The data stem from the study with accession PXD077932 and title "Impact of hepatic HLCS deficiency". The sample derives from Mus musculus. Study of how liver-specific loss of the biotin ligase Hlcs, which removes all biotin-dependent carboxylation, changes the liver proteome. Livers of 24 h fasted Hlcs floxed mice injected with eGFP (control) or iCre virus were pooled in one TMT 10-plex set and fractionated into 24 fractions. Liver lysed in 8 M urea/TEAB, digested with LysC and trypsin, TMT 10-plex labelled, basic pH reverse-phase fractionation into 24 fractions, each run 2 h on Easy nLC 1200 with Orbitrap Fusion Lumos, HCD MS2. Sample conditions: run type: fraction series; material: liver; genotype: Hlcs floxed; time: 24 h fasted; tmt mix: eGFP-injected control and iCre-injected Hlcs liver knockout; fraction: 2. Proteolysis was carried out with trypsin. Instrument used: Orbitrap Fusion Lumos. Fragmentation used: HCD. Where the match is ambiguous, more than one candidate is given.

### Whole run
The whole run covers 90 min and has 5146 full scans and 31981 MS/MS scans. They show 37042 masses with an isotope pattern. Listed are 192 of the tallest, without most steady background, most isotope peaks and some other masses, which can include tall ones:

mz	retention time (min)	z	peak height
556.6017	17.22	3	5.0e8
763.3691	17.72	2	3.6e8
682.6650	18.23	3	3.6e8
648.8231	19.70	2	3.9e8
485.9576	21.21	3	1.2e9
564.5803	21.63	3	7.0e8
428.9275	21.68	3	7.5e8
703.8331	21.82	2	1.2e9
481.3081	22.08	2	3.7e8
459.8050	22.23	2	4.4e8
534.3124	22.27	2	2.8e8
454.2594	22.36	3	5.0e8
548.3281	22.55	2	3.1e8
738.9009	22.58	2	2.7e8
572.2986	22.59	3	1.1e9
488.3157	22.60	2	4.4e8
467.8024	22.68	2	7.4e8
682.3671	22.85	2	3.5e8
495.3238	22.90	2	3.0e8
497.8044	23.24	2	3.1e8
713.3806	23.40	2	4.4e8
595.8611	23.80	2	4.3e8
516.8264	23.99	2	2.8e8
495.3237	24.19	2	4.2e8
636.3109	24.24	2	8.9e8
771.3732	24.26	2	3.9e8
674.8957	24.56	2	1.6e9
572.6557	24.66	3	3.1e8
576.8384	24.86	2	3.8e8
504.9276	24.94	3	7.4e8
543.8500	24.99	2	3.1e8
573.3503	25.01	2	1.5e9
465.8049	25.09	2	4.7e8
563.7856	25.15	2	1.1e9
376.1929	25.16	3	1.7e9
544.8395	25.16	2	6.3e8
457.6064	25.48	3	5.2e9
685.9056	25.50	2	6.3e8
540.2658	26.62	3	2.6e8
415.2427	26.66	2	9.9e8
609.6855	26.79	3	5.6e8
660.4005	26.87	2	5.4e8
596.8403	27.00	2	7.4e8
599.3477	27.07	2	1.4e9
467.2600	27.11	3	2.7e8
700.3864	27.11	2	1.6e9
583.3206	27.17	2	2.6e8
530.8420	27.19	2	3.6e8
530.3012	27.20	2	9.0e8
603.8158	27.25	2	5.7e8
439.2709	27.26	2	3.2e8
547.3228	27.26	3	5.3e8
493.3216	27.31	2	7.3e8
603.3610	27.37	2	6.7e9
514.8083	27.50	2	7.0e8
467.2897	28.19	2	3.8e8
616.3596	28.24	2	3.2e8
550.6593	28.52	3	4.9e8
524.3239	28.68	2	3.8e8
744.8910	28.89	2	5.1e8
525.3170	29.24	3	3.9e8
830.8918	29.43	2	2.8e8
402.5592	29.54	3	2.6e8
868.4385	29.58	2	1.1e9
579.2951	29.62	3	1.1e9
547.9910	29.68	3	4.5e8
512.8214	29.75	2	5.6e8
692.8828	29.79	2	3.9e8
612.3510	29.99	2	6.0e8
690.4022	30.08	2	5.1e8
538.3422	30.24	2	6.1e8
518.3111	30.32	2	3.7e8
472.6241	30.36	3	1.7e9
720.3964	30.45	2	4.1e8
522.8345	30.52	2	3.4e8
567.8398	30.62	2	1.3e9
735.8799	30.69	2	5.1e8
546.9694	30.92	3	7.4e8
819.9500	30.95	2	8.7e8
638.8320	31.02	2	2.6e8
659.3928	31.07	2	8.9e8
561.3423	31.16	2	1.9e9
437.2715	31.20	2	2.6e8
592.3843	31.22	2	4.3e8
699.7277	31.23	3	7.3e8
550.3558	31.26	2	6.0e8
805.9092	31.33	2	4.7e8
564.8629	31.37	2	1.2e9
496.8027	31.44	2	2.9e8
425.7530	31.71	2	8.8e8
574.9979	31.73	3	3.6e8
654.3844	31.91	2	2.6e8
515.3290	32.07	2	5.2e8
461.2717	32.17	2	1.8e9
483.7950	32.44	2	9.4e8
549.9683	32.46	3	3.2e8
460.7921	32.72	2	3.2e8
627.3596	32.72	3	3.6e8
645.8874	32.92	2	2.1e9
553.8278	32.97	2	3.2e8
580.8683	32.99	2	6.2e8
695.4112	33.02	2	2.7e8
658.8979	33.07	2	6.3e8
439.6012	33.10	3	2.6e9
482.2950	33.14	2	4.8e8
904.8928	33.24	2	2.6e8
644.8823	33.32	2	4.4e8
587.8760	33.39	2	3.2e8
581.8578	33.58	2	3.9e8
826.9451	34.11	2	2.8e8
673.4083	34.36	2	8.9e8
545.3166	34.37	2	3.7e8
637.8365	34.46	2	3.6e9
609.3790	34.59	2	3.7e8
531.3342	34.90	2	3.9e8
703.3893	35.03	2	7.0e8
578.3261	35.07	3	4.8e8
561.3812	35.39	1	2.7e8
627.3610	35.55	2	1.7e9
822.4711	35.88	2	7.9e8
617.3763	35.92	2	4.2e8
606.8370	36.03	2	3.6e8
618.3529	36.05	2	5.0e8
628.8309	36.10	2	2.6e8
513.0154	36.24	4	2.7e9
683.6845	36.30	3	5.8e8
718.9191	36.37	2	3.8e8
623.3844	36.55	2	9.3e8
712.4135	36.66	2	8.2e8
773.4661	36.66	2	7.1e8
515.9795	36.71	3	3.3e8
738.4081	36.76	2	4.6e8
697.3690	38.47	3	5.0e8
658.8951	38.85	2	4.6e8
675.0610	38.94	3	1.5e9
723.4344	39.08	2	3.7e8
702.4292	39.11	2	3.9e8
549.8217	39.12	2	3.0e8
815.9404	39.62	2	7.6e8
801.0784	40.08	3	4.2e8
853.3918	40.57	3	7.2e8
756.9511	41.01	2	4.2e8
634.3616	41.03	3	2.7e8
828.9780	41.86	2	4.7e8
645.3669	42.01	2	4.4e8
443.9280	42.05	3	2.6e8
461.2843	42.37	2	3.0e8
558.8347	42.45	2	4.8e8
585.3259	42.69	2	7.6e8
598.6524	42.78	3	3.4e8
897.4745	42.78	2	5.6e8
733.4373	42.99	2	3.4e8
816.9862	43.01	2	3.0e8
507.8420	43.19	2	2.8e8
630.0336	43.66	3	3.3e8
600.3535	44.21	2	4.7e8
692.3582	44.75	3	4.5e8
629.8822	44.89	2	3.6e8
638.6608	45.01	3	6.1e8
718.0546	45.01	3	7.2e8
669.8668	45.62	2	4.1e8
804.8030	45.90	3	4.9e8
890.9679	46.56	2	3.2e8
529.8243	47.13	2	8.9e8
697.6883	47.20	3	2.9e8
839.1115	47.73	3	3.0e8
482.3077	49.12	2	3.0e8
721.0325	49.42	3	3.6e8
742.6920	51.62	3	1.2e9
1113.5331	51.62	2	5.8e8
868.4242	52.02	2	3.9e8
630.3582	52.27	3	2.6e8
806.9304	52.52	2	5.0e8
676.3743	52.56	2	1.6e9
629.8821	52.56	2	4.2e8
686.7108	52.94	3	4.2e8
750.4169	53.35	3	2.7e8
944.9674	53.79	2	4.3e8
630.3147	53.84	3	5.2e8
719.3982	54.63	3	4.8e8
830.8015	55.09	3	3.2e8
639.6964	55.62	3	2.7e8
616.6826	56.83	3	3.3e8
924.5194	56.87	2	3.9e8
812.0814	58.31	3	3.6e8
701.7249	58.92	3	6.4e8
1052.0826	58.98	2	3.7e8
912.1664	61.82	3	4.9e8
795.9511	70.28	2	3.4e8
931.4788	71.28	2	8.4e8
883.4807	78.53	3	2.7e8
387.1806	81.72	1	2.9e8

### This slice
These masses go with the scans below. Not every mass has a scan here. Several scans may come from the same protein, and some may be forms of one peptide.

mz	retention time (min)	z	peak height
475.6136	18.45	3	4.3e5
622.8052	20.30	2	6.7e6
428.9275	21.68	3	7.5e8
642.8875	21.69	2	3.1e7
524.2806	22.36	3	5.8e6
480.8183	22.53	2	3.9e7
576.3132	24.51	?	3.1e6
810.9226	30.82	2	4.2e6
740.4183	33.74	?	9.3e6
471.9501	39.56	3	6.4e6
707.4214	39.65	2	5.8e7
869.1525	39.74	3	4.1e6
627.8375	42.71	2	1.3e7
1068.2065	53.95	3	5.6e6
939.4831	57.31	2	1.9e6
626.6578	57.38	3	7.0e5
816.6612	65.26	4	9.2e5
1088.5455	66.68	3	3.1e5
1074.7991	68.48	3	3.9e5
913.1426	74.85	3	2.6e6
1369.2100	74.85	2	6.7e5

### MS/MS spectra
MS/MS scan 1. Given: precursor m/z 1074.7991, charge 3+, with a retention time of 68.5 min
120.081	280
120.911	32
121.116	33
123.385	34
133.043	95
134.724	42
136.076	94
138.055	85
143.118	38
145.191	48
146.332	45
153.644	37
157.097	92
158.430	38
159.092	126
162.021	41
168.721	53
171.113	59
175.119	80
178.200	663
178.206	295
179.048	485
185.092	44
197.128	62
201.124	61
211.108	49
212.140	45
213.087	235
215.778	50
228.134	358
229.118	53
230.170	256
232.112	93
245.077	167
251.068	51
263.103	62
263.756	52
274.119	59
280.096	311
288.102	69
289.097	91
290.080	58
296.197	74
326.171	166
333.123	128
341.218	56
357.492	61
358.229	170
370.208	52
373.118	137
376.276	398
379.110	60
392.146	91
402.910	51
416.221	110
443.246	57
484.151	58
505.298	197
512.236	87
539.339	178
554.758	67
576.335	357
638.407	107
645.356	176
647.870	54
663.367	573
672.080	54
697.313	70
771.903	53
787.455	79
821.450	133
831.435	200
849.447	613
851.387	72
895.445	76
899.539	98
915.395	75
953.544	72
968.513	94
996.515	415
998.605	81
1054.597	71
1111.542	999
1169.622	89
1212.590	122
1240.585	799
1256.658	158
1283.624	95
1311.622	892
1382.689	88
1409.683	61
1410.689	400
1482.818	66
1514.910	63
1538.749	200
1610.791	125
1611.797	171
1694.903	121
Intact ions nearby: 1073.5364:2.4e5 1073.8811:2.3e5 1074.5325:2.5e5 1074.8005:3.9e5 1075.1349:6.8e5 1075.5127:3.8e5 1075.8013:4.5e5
Peptide call: [TMT6plex]-QFASWFDEAVQC[Carbamidomethyl]PDIGEANAM[Oxidation]C[Carbamidomethyl]VATC[Carbamidomethyl]
How sure: 95%
From: Pyridoxine-5'-phosphate oxidase (Pnpo, Q91XF0)
Fragment matches: y1 +C[Carbamidomethyl] = 179.048, y2 +T = 280.096, b1 +[TMT6plex]-Q = 358.229, b2 +F = 505.298, b3 +A = 576.335, b4 +S = 663.367, b5 +W = 849.447, b6 +F = 996.515, b7 +D = 1111.542, b8 +E = 1240.585, b9 +A = 1311.622, b10 +V = 1410.689, b11 +Q = 1538.749, y3-H2O = 333.123, b4-H2O = 645.356, b5-H2O = 831.435, a5 = 821.450, a8 = 1212.590, a9 = 1283.624, a10 = 1382.689, internal-AV-CO = 143.118, internal-AV = 171.113, internal-PD-CO = 185.092, internal-DI-CO = 201.124, internal-PD = 213.087, internal-VQ = 228.134, internal-DI = 229.118, internal-DE = 245.077, internal-FD = 263.103, internal-SW = 274.119, internal-QC[Carbamidomethyl] = 289.097, internal-PDI = 326.171, internal-C[Carbamidomethyl]PD = 373.118, internal-AM[Oxidation]C[Carbamidomethyl] = 379.110, internal-FDE = 392.146, internal-PDIGE = 512.236, imm(F) = 120.081, imm(C(cam)) = 133.043, imm(W) = 159.092, whole tag = 230.170

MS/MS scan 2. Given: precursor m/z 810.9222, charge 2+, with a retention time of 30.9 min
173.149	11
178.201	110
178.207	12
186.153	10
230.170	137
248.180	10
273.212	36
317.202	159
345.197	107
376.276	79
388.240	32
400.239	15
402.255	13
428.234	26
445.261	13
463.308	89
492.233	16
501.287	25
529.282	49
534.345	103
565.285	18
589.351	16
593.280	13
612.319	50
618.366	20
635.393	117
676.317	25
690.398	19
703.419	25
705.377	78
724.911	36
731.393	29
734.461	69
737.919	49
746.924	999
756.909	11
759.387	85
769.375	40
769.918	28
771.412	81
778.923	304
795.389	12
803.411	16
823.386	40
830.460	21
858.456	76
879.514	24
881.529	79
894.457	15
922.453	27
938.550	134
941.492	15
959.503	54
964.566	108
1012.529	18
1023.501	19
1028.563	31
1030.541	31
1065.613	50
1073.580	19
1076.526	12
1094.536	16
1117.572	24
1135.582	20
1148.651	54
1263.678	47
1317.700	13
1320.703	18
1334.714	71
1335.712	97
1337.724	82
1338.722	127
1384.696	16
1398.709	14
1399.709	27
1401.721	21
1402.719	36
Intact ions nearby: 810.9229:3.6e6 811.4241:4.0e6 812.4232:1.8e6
Peptide call: [TMT6plex]-DM[Oxidation]TM[Oxidation]FVTASK[TMT6plex]
How sure: 99%
From: Eukaryotic translation initiation factor 3 subunit I (Eif3i, Q9QZD9)
Fragment matches: y1 +K[TMT6plex] = 376.276, y2 +S = 463.308, y3 +A = 534.345, y4 +T = 635.393, y5 +V = 734.461, y6 +F = 881.529, y7 +M[Oxidation] = 1028.563, b1 +[TMT6plex]-D = 345.197, b2 +M[Oxidation] = 492.233, b3 +T = 593.280, y4-NH3 = 618.366, y7-CH4SO = 964.566, y8-CH4SO = 1065.613, b2-CH4SO = 428.234, b3-CH4SO = 529.282, b4-CH4SO = 676.317, b5-CH4SO = 823.386, b6-CH4SO = 922.453, b7-CH4SO = 1023.501, b8-CH4SO = 1094.536, a1 = 317.202, a3 = 565.285, parent-CH4SO 2+ = 778.923, whole tag = 230.170

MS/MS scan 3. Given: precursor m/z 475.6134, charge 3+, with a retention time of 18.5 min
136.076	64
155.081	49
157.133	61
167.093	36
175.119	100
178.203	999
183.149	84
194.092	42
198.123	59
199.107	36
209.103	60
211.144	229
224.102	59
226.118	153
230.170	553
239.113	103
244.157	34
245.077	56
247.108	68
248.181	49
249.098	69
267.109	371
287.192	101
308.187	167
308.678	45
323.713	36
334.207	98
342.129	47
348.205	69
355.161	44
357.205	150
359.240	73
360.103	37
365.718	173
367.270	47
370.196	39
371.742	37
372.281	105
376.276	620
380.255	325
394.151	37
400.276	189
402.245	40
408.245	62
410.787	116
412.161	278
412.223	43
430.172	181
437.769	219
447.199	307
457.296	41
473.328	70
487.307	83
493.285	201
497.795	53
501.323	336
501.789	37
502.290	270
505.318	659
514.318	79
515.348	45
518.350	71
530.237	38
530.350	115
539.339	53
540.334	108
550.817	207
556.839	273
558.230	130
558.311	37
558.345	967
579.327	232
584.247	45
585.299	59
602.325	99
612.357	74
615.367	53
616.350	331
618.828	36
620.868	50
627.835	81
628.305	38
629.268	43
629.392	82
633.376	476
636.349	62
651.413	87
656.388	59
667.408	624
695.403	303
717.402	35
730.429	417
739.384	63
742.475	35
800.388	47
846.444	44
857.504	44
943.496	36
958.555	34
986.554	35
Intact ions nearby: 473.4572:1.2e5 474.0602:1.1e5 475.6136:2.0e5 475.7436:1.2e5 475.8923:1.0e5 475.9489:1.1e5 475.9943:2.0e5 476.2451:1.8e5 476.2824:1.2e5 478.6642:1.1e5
Peptide call: [TMT6plex]-GLTGHPQEK[TMT6plex]
How sure: 99%
From: E3 ubiquitin-protein ligase RNF25 (Rnf25, Q9QZR0)
Fragment matches: y1 +K[TMT6plex] = 376.276, y2 +E = 505.318, y3 +Q = 633.376, y4 +P = 730.429, y4 2+ = 365.718, b1 +[TMT6plex]-G = 287.192, b2 +L = 400.276, b3 +T = 501.323, b4 +G = 558.345, b5 +H = 695.403, b5 2+ = 348.205, y2-H2O = 487.307, y2-H2O 2+ = 244.157, y3-H2O = 615.367, y3-NH3 = 616.350, y3-H2O 2+ = 308.187, y3-NH3 2+ = 308.678, y4-NH3 2+ = 357.205, b4-H2O = 540.334, a2 = 372.281, a3 = 473.328, a4 = 530.350, a5 = 667.408, internal-PQE = 355.161, whole tag = 230.170

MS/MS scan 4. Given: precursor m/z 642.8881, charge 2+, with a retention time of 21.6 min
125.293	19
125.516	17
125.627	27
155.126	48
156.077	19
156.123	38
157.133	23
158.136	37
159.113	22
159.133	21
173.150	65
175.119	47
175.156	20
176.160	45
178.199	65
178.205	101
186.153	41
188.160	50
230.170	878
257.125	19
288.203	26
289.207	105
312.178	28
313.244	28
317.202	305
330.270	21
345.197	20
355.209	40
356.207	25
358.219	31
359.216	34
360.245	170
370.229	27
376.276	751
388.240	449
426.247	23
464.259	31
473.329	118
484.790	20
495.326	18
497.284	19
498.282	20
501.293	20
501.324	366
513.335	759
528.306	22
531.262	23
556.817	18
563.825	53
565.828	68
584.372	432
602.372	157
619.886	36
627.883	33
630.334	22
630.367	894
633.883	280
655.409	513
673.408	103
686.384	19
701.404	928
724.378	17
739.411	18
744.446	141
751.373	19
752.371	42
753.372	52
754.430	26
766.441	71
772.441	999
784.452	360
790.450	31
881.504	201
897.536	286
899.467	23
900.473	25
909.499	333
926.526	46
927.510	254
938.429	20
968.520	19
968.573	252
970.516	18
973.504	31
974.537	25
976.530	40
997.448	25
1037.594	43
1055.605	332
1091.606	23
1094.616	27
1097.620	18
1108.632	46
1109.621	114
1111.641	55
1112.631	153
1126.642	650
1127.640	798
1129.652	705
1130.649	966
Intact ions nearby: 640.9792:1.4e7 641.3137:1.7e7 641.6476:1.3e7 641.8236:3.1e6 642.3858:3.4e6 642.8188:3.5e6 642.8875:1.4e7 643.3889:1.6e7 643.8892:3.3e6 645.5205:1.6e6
Peptide call: [TMT6plex]-SALEAAHK[TMT6plex]
How sure: 99%
From: Alcohol dehydrogenase class-3 (Adh5, P28474)
Fragment matches: y1 +K[TMT6plex] = 376.276, y2 +H = 513.335, y3 +A = 584.372, y4 +A = 655.409, y5 +E = 784.452, y6 +L = 897.536, y7 +A = 968.573, y7 2+ = 484.790, b1 +[TMT6plex]-S = 317.202, b2 +A = 388.240, b3 +L = 501.324, b4 +E = 630.367, b5 +A = 701.404, b6 +A = 772.441, b7 +H = 909.499, y2-H2O = 495.326, y5-H2O = 766.441, b2-H2O = 370.229, b6-H2O = 754.430, a1 = 289.207, a2 = 360.245, a3 = 473.329, a4 = 602.372, a5 = 673.408, a6 = 744.446, a7 = 881.504, parent-H2O 2+ = 633.883, whole tag = 230.170

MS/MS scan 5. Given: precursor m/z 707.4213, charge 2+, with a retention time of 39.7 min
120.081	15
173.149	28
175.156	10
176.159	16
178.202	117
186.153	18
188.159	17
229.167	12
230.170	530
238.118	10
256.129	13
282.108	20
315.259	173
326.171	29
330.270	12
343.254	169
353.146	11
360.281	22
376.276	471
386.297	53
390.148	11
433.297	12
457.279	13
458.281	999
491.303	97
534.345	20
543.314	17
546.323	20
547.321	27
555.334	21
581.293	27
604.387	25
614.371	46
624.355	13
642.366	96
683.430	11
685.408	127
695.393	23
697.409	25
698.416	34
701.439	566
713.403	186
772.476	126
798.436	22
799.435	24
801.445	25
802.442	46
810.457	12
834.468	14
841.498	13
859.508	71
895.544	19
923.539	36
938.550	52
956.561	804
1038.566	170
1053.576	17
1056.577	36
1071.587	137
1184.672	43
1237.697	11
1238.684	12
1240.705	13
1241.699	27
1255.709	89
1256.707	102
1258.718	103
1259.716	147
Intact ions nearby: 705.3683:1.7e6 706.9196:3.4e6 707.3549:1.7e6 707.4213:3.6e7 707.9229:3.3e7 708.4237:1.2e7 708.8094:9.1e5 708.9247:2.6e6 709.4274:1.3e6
Peptide call: [TMT6plex]-IDPSAPLDK[TMT6plex]
How sure: 99%
From: Alcohol dehydrogenase class-3 (Adh5, P28474)
Fragment matches: y1 +K[TMT6plex] = 376.276, y2 +D = 491.303, y3 +L = 604.387, y4 +P = 701.439, y5 +A = 772.476, y6 +S = 859.508, y7 +P = 956.561, y8 +D = 1071.587, b1 +[TMT6plex]-I = 343.254, b2 +D = 458.281, b3 +P = 555.334, b4 +S = 642.366, b5 +A = 713.403, b6 +P = 810.457, b7 +L = 923.539, b8 +D = 1038.566, y4-H2O = 683.430, y6-H2O = 841.498, y7-H2O = 938.550, y8-H2O = 1053.576, b4-H2O = 624.355, b5-H2O = 695.393, a1 = 315.259, a4 = 614.371, a5 = 685.408, a7 = 895.544, parent-H2O 2+ = 698.416, internal-PSA-H2O = 238.118, internal-PSA = 256.129, internal-PLD = 326.171, internal-PSAPLD = 581.293, whole tag = 230.170

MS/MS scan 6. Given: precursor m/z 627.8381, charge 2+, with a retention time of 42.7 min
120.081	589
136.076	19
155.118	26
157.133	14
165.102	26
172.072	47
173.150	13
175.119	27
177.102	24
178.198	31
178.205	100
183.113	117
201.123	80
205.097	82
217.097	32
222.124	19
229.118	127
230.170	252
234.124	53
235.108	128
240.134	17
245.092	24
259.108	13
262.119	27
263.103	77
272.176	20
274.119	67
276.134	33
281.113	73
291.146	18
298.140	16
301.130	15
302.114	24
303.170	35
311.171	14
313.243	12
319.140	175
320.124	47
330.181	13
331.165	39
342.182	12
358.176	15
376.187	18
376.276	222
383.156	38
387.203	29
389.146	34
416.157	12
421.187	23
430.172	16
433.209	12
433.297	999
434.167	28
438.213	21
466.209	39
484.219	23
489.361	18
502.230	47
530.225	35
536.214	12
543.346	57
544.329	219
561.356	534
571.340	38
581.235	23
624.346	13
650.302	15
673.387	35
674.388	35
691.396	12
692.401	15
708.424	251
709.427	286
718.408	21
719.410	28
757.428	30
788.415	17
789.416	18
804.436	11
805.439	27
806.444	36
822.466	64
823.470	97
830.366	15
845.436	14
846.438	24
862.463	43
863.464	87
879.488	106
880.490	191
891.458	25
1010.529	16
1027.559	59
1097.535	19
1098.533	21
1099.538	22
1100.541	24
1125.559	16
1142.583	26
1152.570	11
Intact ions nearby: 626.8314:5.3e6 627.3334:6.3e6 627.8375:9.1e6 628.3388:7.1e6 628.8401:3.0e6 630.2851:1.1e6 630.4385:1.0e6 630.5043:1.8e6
Peptide call: LDFGNFQGK[TMT6plex]
How sure: 99%
From: Gamma-glutamylcyclotransferase (Ggct, Q9D7X8)
Fragment matches: y1 +K[TMT6plex] = 376.276, y2 +G = 433.297, y3 +Q = 561.356, y4 +F = 708.424, y5 +N = 822.466, y6 +G = 879.488, b2 +LD = 229.118, b3 +F = 376.187, b4 +G = 433.209, y3-H2O = 543.346, y3-NH3 = 544.329, y4-NH3 = 691.396, y5-NH3 = 805.439, y6-NH3 = 862.463, b3-H2O = 358.176, b5-NH3 = 530.225, a2 = 201.123, internal-GN = 172.072, internal-FG-CO = 177.102, internal-FG = 205.097, internal-NF-CO = 234.124, internal-DF-CO = 235.108, internal-NF = 262.119, internal-DF = 263.103, internal-FQ = 276.134, internal-FGN = 319.140, internal-DFG = 320.124, internal-DFGN = 434.167, internal-FGNF = 466.209, imm(F) = 120.081, whole tag = 230.170

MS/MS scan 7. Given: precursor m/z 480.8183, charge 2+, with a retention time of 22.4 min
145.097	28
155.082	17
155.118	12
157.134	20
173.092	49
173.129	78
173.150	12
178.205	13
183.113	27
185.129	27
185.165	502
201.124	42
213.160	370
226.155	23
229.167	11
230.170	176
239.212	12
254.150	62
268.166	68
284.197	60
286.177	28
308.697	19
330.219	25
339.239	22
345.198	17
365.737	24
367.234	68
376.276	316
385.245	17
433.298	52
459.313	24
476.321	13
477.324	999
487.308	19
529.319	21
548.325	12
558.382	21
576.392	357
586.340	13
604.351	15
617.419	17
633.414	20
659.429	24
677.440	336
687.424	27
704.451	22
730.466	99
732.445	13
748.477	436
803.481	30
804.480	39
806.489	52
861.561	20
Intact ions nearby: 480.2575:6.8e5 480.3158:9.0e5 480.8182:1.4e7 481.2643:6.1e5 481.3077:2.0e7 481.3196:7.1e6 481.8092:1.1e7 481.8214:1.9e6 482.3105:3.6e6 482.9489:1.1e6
Peptide call: VLATVTK[TMT6plex]
How sure: 99%
From: Large ribosomal subunit protein eL6 (Rpl6, P47911)
Fragment matches: y1 +K[TMT6plex] = 376.276, y2 +T = 477.324, y3 +V = 576.392, y4 +T = 677.440, y5 +A = 748.477, y6 +L = 861.561, b2 +VL = 213.160, b3 +A = 284.197, b4 +T = 385.245, y2-H2O = 459.313, y3-H2O = 558.382, y4-H2O = 659.429, y4-H2O 2+ = 330.219, y5-H2O = 730.466, y5-H2O 2+ = 365.737, b4-H2O = 367.234, a2 = 185.165, internal-AT-CO = 145.097, internal-AT-H2O = 155.082, internal-LA-CO = 157.134, internal-AT = 173.092, internal-TV-CO = 173.129, internal-TV-H2O = 183.113, internal-LA = 185.129, internal-TV = 201.124, internal-LAT-H2O = 268.166, internal-LAT = 286.177, whole tag = 230.170

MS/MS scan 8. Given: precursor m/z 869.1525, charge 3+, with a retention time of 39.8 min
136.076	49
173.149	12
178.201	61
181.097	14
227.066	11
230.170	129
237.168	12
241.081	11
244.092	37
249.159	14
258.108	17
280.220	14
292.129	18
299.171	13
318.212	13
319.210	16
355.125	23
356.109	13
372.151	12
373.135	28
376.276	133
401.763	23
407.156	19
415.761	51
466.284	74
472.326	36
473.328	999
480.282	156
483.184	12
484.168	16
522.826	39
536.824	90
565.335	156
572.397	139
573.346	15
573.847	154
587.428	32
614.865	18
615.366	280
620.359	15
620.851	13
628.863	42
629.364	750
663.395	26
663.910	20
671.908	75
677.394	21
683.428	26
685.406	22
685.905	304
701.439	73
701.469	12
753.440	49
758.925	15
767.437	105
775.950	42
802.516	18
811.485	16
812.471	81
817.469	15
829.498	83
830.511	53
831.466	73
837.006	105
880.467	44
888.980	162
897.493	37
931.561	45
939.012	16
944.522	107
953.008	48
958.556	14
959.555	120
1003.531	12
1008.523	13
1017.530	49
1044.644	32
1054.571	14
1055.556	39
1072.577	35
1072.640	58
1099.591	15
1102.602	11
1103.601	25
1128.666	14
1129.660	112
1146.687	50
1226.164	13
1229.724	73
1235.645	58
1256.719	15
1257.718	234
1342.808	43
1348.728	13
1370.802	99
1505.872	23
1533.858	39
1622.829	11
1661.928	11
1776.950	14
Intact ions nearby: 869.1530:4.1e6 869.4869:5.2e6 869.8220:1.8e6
Peptide call: [TMT6plex]-K[TMT6plex]NEELGQLYQDQEVPK[TMT6plex]
How sure: 99%
From: Pyridoxine-5'-phosphate oxidase (Pnpo, Q91XF0)
Fragment matches: y1 +K[TMT6plex] = 376.276, y2 +P = 473.328, y2 2+ = 237.168, y3 +V = 572.397, y4 +E = 701.439, y5 +Q = 829.498, y6 +D = 944.522, y7 +Q = 1072.577, y8 +Y = 1235.645, y9 +L = 1348.728, b1 +[TMT6plex]-K[TMT6plex] = 587.428, b2 +N = 701.469, b3 +E = 830.511, b3 2+ = 415.761, b4 +E = 959.555, b4 2+ = 480.282, b5 +L = 1072.640, b5 2+ = 536.824, b6 +G = 1129.660, b6 2+ = 565.335, b7 +Q = 1257.718, b7 2+ = 629.364, b8 +L = 1370.802, b8 2+ = 685.905, b9 +Y = 1533.858, b9 2+ = 767.437, b10 +Q = 1661.928, b10 2+ = 831.466, b11 +D = 1776.950, b11 2+ = 888.980, b12 2+ +Q = 953.008, b13 2+ +E = 1017.530, y4-H2O = 683.428, y5-H2O = 811.485, y5-NH3 = 812.471, y7-H2O = 1054.571, y7-NH3 = 1055.556, b7-H2O 2+ = 620.359, b7-NH3 2+ = 620.851, b8-NH3 2+ = 677.394, b9-NH3 2+ = 758.925, b11-NH3 2+ = 880.467, b13-H2O 2+ = 1008.523, a3 = 802.516, a4 = 931.561, a5 = 1044.644, a7 = 1229.724, a8 = 1342.808, a9 = 1505.872, internal-NE = 244.092, internal-QE = 258.108, internal-YQ = 292.129, internal-LGQ = 299.171, internal-NEE-H2O = 355.125, internal-QDQ = 372.151, internal-NEE = 373.135, internal-YQD = 407.156, imm(Y) = 136.076, whole tag = 230.170

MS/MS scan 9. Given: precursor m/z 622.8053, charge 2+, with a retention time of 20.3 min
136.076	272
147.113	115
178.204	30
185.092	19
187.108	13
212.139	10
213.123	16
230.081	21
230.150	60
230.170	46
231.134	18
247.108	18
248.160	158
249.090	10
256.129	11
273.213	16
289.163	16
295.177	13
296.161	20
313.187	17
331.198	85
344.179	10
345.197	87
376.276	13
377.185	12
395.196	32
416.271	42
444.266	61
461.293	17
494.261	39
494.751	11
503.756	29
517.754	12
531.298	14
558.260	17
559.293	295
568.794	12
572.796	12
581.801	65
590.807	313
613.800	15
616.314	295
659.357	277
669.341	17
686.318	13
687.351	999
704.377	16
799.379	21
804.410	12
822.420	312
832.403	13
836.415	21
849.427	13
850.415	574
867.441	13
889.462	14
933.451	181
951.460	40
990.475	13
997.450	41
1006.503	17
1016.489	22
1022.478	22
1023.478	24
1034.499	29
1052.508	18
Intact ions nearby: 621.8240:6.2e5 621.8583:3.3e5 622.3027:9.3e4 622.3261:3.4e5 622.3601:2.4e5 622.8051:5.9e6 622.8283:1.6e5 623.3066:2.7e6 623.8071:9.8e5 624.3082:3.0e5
Peptide call: none found

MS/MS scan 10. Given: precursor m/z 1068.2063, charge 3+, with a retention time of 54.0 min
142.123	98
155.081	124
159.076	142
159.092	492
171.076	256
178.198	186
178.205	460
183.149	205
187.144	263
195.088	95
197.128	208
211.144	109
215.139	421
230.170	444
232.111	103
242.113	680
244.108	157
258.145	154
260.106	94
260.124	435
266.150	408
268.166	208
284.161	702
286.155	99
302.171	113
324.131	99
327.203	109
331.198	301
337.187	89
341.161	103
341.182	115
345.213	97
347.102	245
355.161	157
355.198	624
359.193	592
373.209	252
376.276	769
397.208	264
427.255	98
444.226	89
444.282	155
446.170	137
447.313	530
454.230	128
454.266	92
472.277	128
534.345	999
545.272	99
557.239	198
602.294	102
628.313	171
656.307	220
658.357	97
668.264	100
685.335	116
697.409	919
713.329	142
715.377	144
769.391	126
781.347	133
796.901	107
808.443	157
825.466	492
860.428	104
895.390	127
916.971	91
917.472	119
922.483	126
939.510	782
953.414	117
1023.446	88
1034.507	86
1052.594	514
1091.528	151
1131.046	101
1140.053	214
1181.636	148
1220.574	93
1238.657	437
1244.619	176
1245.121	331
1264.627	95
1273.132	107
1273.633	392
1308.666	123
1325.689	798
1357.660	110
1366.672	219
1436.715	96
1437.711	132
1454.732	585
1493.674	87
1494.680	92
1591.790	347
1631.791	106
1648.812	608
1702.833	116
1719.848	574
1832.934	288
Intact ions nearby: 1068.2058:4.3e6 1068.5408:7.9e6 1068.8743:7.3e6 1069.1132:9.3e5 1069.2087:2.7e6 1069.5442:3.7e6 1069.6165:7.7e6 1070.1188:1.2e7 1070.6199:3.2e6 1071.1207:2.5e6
Peptide call: ITSAVWGPLGEC[Carbamidomethyl]VIAGHESGELNQYSAK[TMT6plex]
How sure: 99%
From: Eukaryotic translation initiation factor 3 subunit I (Eif3i, Q9QZD9)
Fragment matches: y1 +K[TMT6plex] = 376.276, y2 +A = 447.313, y3 +S = 534.345, y4 +Y = 697.409, y5 +Q = 825.466, y6 +N = 939.510, y7 +L = 1052.594, y8 +E = 1181.636, y9 +G = 1238.657, y10 +S = 1325.689, y11 +E = 1454.732, y12 +H = 1591.790, y13 +G = 1648.812, y14 +A = 1719.848, y14 2+ = 860.428, y15 +I = 1832.934, y15 2+ = 916.971, y21 2+ = 1244.619, y22 2+ +G = 1273.132, b2 +IT = 215.139, b3 +S = 302.171, b4 +A = 373.209, b5 +V = 472.277, b6 +W = 658.357, b7 +G = 715.377, y5-NH3 = 808.443, y6-NH3 = 922.483, y10-NH3 = 1308.666, y11-H2O = 1436.715, y11-NH3 = 1437.711, y13-NH3 = 1631.791, y14-NH3 = 1702.833, y19-NH3 2+ = 1131.046, y22-NH3 2+ = 1264.627, y23-NH3 2+ = 1357.660, b2-H2O = 197.128, b3-H2O = 284.161, b4-H2O = 355.198, b5-H2O = 454.266, a2 = 187.144, a4 = 345.213, a5 = 444.282, internal-GP = 155.081, internal-SA = 159.076, internal-PL-CO = 183.149, internal-GH = 195.088, internal-PL = 211.144, internal-C[Carbamidomethyl]V-CO = 232.111, internal-TSA-H2O = 242.113, internal-WG = 244.108, internal-SAV = 258.145, internal-C[Carbamidomethyl]V = 260.106, internal-TSA = 260.124, internal-GPL = 268.166, internal-VW = 286.155, internal-GHE = 324.131, internal-WGP = 341.161, internal-GEC[Carbamidomethyl] = 347.102, internal-TSAV = 359.193, internal-PLGE = 397.208, internal-SAVW = 444.226, internal-GEC[Carbamidomethyl]V = 446.170, internal-PLGEC[Carbamidomethyl] = 557.239, internal-PLGEC[Carbamidomethyl]V = 656.307, imm(W) = 159.092, whole tag = 230.170, y15 2+ M+1 = 917.472, y21 2+ M+1 = 1245.121

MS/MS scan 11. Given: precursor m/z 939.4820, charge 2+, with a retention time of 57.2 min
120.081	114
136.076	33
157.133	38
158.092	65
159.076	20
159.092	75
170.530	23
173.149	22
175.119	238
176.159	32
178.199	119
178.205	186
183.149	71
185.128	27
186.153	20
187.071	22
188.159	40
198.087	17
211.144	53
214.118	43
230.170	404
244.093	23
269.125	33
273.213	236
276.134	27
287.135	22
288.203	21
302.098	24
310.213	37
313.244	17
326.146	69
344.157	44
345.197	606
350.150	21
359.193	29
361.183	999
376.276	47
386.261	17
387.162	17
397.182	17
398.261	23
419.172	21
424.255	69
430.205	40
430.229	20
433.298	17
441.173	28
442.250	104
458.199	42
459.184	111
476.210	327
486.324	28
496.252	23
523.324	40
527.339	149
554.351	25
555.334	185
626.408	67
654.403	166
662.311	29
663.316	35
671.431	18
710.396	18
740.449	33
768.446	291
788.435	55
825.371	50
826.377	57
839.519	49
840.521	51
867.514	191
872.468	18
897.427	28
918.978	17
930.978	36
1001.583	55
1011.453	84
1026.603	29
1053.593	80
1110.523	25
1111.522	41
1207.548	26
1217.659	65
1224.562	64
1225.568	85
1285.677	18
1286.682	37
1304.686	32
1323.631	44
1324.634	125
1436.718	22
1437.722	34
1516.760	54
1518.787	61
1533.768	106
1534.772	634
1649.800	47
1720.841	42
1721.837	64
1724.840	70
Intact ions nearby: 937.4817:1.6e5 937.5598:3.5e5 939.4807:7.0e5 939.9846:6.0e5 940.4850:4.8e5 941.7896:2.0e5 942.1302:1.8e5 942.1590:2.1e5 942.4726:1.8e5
Peptide call: [TMT6plex]-DPIVNVWYSVN[Deamidated]GER
How sure: 99%
From: Eukaryotic translation initiation factor 3 subunit I (Eif3i, Q9QZD9)
Fragment matches: y1 +R = 175.119, y3 +GE = 361.183, y4 +N[Deamidated] = 476.210, y6 +SV = 662.311, y7 +Y = 825.371, y8 +W = 1011.453, y9 +V = 1110.523, y10 +N = 1224.562, y11 +V = 1323.631, y12 +I = 1436.718, y13 +P = 1533.768, b1 +[TMT6plex]-D = 345.197, b2 +P = 442.250, b3 +I = 555.334, b4 +V = 654.403, b5 +N = 768.446, b6 +V = 867.514, b7 +W = 1053.593, y1-NH3 = 158.092, y2-NH3 = 287.135, y3-NH3 = 344.157, y4-H2O = 458.199, y4-NH3 = 459.184, y10-NH3 = 1207.548, b9-H2O = 1285.677, a3 = 527.339, a4 = 626.408, a5 = 740.449, a6 = 839.519, parent-NH3 2+ = 930.978, internal-GE-CO = 159.076, internal-PI-CO = 183.149, internal-GE = 187.071, internal-PI = 211.144, internal-VN = 214.118, internal-N[Deamidated]GE = 302.098, internal-PIV = 310.213, internal-WY = 350.150, internal-PIVN = 424.255, internal-PIVNV = 523.324, imm(Y) = 136.076, imm(W) = 159.092, whole tag = 230.170, a6 M+1 = 840.521, y10 M+1 = 1225.568, y12 M+1 = 1437.722

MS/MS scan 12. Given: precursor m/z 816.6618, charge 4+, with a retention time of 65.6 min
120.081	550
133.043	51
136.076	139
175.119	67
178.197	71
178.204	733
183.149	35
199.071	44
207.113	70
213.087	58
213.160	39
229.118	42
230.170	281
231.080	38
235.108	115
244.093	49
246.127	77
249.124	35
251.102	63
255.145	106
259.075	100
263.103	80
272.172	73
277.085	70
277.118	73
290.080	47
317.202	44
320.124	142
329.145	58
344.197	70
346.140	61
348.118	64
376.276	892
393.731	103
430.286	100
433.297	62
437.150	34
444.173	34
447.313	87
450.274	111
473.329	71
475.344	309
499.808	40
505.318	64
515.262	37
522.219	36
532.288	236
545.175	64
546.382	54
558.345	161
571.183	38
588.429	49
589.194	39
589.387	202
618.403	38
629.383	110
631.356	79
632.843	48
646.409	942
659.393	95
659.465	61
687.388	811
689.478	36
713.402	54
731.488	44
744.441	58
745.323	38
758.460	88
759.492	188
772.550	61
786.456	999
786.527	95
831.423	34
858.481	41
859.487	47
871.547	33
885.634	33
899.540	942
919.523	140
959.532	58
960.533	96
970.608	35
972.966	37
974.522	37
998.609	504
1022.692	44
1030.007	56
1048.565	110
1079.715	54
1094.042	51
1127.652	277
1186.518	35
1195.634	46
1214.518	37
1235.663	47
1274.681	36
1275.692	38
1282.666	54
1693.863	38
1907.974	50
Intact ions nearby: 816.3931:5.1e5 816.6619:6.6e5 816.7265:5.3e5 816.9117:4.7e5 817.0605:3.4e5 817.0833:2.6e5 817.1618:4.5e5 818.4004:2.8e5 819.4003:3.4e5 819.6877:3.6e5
Peptide call: [TMT6plex]-SIQEVLVEM[Oxidation]TDGGVDYSFEC[Carbamidomethyl]IGNVK[TMT6plex]
How sure: 99%
From: Alcohol dehydrogenase class-3 (Adh5, P28474)
Fragment matches: y1 +K[TMT6plex] = 376.276, y2 +V = 475.344, y3 +N = 589.387, y4 +G = 646.409, y5 +I = 759.492, y6 +C[Carbamidomethyl] = 919.523, y7 +E = 1048.565, y8 +F = 1195.634, y9 +S = 1282.666, b1 +[TMT6plex]-S = 317.202, b2 +I = 430.286, b3 +Q = 558.345, b4 +E = 687.388, b5 +V = 786.456, b6 +L = 899.540, b7 +V = 998.609, b8 +E = 1127.652, b9 +M[Oxidation] = 1274.681, y4-NH3 = 629.383, a4 = 659.393, a5 = 758.460, a6 = 871.547, a7 = 970.608, internal-SF-CO = 207.113, internal-VL = 213.160, internal-EV = 229.118, internal-SF = 235.108, internal-FE-CO = 249.124, internal-YS = 251.102, internal-EM[Oxidation]-H2O = 259.075, internal-EM[Oxidation] = 277.085, internal-FE = 277.118, internal-EC[Carbamidomethyl] = 290.080, internal-DGGV = 329.145, internal-FEC[Carbamidomethyl] = 437.150, imm(F) = 120.081, imm(C(cam)) = 133.043, imm(Y) = 136.076, whole tag = 230.170, b9 M+1 = 1275.692

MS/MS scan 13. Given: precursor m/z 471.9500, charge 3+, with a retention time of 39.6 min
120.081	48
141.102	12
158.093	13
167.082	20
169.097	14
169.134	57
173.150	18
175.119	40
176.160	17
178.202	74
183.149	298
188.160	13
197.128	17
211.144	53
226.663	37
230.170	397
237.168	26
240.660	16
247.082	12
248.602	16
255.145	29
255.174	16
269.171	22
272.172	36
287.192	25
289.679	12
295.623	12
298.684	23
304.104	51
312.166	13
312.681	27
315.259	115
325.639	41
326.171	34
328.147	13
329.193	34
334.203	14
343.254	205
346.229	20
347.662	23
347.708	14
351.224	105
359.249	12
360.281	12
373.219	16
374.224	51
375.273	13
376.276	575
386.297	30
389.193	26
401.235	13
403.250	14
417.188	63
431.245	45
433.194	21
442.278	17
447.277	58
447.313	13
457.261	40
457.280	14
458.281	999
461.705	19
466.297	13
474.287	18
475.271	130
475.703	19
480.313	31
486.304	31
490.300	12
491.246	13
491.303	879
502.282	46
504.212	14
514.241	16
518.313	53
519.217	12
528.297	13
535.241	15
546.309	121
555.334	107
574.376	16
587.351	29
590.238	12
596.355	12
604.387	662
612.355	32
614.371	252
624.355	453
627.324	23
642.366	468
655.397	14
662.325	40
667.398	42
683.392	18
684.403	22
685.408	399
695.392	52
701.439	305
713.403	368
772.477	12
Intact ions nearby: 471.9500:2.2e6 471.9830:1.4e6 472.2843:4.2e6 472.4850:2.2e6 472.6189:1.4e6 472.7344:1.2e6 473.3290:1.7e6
The same neutral mass as scan 5, at another charge and at about the same time. Shared peaks include scan 5's b3, b4, b5, y1, y2, y3, y4 and y5.
Peptide call: [TMT6plex]-IDPSAPLDK[TMT6plex]
How sure: 99%
From: Alcohol dehydrogenase class-3 (Adh5, P28474)
Fragment matches: y1 +K[TMT6plex] = 376.276, y2 +D = 491.303, y3 +L = 604.387, y4 +P = 701.439, y4 2+ = 351.224, y5 +A = 772.477, b1 +[TMT6plex]-I = 343.254, b2 +D = 458.281, b3 +P = 555.334, b4 +S = 642.366, b5 +A = 713.403, y1-NH3 = 359.249, b4-H2O = 624.355, b5-H2O = 695.392, a1 = 315.259, a4 = 614.371, a5 = 685.408, internal-AP-CO = 141.102, internal-AP = 169.097, internal-PL-CO = 183.149, internal-PL = 211.144, internal-PLD = 326.171, whole tag = 230.170

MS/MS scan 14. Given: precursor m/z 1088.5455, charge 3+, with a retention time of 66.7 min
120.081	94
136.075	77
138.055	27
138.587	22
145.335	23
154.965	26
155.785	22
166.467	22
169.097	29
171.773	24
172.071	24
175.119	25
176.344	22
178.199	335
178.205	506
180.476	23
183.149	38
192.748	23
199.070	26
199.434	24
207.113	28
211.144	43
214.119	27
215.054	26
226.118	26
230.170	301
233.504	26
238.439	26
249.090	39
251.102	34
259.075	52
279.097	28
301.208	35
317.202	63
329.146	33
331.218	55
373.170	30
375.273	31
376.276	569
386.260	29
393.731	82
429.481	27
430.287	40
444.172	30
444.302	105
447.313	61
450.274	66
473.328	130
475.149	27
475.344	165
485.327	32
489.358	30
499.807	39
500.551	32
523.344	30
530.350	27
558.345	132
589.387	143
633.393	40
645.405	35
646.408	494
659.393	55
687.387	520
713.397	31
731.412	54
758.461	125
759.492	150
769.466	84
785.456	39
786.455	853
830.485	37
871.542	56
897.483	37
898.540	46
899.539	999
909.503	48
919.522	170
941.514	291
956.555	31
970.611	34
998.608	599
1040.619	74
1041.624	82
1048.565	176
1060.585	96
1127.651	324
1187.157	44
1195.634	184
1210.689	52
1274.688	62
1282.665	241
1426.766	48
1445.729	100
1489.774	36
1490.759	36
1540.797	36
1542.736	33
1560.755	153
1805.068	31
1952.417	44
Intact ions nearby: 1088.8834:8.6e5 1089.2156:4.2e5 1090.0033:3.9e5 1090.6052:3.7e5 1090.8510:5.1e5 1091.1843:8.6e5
The same neutral mass as scan 12, in a different charge state. The peaks in common include that scan's y2, y3, y4, y5, y6, y7, y8 and y9.
Peptide call: [TMT6plex]-SIQEVLVEM[Oxidation]TDGGVDYSFEC[Carbamidomethyl]IGNVK[TMT6plex]
How sure: 99%
From: Alcohol dehydrogenase class-3 (Adh5, P28474)
Fragment matches: y1 +K[TMT6plex] = 376.276, y2 +V = 475.344, y3 +N = 589.387, y4 +G = 646.408, y5 +I = 759.492, y6 +C[Carbamidomethyl] = 919.522, y7 +E = 1048.565, y8 +F = 1195.634, y9 +S = 1282.665, y10 +Y = 1445.729, y11 +D = 1560.755, b1 +[TMT6plex]-S = 317.202, b2 +I = 430.287, b3 +Q = 558.345, b4 +E = 687.387, b5 +V = 786.455, b6 +L = 899.539, b7 +V = 998.608, b8 +E = 1127.651, b9 +M[Oxidation] = 1274.688, b11 +TD = 1490.759, y11-H2O = 1542.736, b9-CH4SO = 1210.689, b11-CH4SO = 1426.766, b13-CH4SO = 1540.797, a3 = 530.350, a4 = 659.393, a5 = 758.461, a6 = 871.542, a7 = 970.611, internal-GN = 172.071, internal-NV = 214.119, internal-M[Oxidation]T = 249.090, internal-YS = 251.102, internal-DY = 279.097, internal-DGGV = 329.146, imm(F) = 120.081, imm(Y) = 136.075, whole tag = 230.170

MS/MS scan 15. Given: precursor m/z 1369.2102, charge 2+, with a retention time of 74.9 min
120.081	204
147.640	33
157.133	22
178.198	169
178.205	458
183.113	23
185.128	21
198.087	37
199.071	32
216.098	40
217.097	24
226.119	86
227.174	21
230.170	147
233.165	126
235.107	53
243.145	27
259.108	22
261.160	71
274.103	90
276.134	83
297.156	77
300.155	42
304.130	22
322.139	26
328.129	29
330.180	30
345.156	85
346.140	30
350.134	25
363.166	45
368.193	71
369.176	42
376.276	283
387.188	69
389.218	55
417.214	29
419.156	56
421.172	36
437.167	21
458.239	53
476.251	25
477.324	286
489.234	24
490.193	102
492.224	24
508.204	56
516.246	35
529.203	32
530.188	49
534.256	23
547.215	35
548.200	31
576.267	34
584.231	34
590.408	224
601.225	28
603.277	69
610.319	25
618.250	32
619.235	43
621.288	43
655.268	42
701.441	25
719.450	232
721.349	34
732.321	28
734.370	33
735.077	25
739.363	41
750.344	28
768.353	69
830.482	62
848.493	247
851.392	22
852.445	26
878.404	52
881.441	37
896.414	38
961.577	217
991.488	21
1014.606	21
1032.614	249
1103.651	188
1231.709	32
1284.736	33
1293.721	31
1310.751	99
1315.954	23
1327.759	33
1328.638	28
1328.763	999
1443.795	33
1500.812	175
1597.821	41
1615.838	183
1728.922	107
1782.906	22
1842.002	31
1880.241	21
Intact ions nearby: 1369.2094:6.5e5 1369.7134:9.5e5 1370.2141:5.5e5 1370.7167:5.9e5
Peptide call: LFQSFSDALIDGDPQAALEELTK[TMT6plex]
How sure: 99%
From: Protein SGT1 homolog (Sugt1, Q9CX34)
Fragment matches: y1 +K[TMT6plex] = 376.276, y2 +T = 477.324, y3 +L = 590.408, y4 +E = 719.450, y5 +E = 848.493, y6 +L = 961.577, y7 +A = 1032.614, y8 +A = 1103.651, y9 +Q = 1231.709, y10 +P = 1328.763, y11 +D = 1443.795, y12 +G = 1500.812, y13 +D = 1615.838, y14 +I = 1728.922, y15 +L = 1842.002, b2 +LF = 261.160, b3 +Q = 389.218, b4 +S = 476.251, b8 = 896.414, y4-H2O = 701.441, y5-H2O = 830.482, y7-H2O = 1014.606, y10-H2O = 1310.751, y13-H2O = 1597.821, b4-H2O = 458.239, b8-H2O = 878.404, b9-H2O = 991.488, a2 = 233.165, internal-AL-CO = 157.133, internal-AL = 185.128, internal-QS-H2O = 198.087, internal-QS = 216.098, internal-SF-H2O = 217.097, internal-PQ = 226.119, internal-LI = 227.174, internal-SF = 235.107, internal-SDA = 274.103, internal-FQ = 276.134, internal-PQA = 297.156, internal-DAL = 300.155, internal-SFS-H2O = 304.130, internal-SFS = 322.139, internal-FQS-H2O = 345.156, internal-FSD = 350.134, internal-FQS = 363.166, internal-PQAA = 368.193, internal-SDAL = 387.188, internal-FSDA = 421.172, internal-SFSD = 437.167, internal-PQAALE = 610.319, imm(F) = 120.081, whole tag = 230.170

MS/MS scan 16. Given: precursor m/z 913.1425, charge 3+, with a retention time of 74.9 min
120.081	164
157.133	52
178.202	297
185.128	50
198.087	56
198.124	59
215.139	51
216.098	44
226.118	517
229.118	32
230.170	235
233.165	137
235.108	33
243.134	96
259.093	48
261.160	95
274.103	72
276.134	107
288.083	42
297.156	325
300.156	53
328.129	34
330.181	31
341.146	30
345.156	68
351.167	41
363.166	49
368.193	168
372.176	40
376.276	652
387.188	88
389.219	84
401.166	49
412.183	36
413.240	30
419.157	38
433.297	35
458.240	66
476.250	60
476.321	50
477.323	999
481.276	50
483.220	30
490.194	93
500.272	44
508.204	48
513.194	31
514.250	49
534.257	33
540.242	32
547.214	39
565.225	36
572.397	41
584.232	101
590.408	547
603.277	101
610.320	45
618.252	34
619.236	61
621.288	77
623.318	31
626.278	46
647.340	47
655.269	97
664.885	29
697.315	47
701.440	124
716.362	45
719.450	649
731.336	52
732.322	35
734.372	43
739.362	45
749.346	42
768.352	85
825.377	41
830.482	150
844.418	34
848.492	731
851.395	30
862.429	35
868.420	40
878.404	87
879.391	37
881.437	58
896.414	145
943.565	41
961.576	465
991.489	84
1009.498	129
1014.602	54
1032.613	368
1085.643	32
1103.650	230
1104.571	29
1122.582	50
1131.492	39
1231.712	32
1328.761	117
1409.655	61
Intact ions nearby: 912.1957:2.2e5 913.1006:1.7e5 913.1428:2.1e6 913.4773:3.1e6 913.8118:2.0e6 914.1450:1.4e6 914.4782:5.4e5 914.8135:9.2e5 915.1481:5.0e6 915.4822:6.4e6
The same neutral mass as scan 15, at another charge and at about the same time. The peaks in common include that scan's y3, y4, y5, y6, y7, y8, y9 and y10.
Peptide call: LFQSFSDALIDGDPQAALEELTK[TMT6plex]
How sure: 99%
From: Protein SGT1 homolog (Sugt1, Q9CX34)
Fragment matches: y1 +K[TMT6plex] = 376.276, y2 +T = 477.323, y3 +L = 590.408, y4 +E = 719.450, y5 +E = 848.492, y6 +L = 961.576, y7 +A = 1032.613, y8 +A = 1103.650, y9 +Q = 1231.712, y10 +P = 1328.761, y10 2+ = 664.885, b2 +LF = 261.160, b3 +Q = 389.219, b4 +S = 476.250, b5 +F = 623.318, b7 +SD = 825.377, b8 +A = 896.414, b9 +L = 1009.498, b10 +I = 1122.582, b13 +DGD = 1409.655, y3-H2O = 572.397, y4-H2O = 701.440, y5-H2O = 830.482, y6-H2O = 943.565, y7-H2O = 1014.602, y8-H2O = 1085.643, b4-H2O = 458.240, b8-H2O = 878.404, b8-NH3 = 879.391, b9-H2O = 991.489, b10-H2O = 1104.571, a2 = 233.165, a8 = 868.420, internal-AL-CO = 157.133, internal-AL = 185.128, internal-QS-H2O = 198.087, internal-PQ-CO = 198.124, internal-LT = 215.139, internal-QS = 216.098, internal-PQ = 226.118, internal-ID = 229.118, internal-SF = 235.108, internal-LE = 243.134, internal-EE = 259.093, internal-SDA = 274.103, internal-FQ = 276.134, internal-DGD = 288.083, internal-PQA = 297.156, internal-DAL = 300.156, internal-DPQ = 341.146, internal-FQS-H2O = 345.156, internal-FQS = 363.166, internal-PQAA = 368.193, internal-LEE = 372.176, internal-SDAL = 387.188, internal-IDGD = 401.166, internal-DPQA = 412.183, internal-DALI = 413.240, internal-PQAAL = 481.276, internal-PQAALE = 610.320, imm(F) = 120.081, whole tag = 230.170

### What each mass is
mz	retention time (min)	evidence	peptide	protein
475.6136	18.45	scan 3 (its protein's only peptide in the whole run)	[TMT6plex]-GLTGHPQEK[TMT6plex]	Rnf25 (rests on one peptide)
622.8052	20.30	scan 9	no label	-
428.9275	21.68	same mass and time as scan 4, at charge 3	[TMT6plex]-SALEAAHK[TMT6plex]	Adh5
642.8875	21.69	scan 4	[TMT6plex]-SALEAAHK[TMT6plex]	Adh5
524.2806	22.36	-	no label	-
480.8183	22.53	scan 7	VLATVTK[TMT6plex]	Rpl6
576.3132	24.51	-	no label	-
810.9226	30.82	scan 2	[TMT6plex]-DM[Oxidation]TM[Oxidation]FVTASK[TMT6plex]	Eif3i
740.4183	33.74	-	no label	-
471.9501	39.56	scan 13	[TMT6plex]-IDPSAPLDK[TMT6plex]	Adh5
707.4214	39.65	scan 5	[TMT6plex]-IDPSAPLDK[TMT6plex]	Adh5
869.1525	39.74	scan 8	[TMT6plex]-K[TMT6plex]NEELGQLYQDQEVPK[TMT6plex]	Pnpo
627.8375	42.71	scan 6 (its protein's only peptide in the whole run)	LDFGNFQGK[TMT6plex]	Ggct (rests on one peptide)
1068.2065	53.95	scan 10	ITSAVWGPLGEC[Carbamidomethyl]VIAGHESGELNQYSAK[TMT6plex]	Eif3i
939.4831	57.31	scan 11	[TMT6plex]-DPIVNVWYSVN[Deamidated]GER	Eif3i
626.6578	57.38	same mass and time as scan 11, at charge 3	[TMT6plex]-DPIVNVWYSVN[Deamidated]GER	Eif3i
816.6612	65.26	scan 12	[TMT6plex]-SIQEVLVEM[Oxidation]TDGGVDYSFEC[Carbamidomethyl]IGNVK[TMT6plex]	Adh5
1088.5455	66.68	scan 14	[TMT6plex]-SIQEVLVEM[Oxidation]TDGGVDYSFEC[Carbamidomethyl]IGNVK[TMT6plex]	Adh5
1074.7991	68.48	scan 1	[TMT6plex]-QFASWFDEAVQC[Carbamidomethyl]PDIGEANAM[Oxidation]C[Carbamidomethyl]VATC[Carbamidomethyl]	Pnpo
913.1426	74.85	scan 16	LFQSFSDALIDGDPQAALEELTK[TMT6plex]	Sugt1
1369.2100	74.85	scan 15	LFQSFSDALIDGDPQAALEELTK[TMT6plex]	Sugt1

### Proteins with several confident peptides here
- Scans 1 and 8: 2 peptides of Pyridoxine-5'-phosphate oxidase (Pnpo, Q91XF0). These scans cover residues 61-86 and 187-202 of its 261 residues.
- Scans 2, 10 and 11: 3 peptides of Eukaryotic translation initiation factor 3 subunit I (Eif3i, Q9QZD9). These scans cover residues 31-44, 149-176 and 199-208 of its 325 residues.
- Scans 4, 5, 12, 13 and 14: 3 peptides of Alcohol dehydrogenase class-3 (Adh5, P28474). These scans cover residues 160-168, 249-273 and 277-284 of its 374 residues.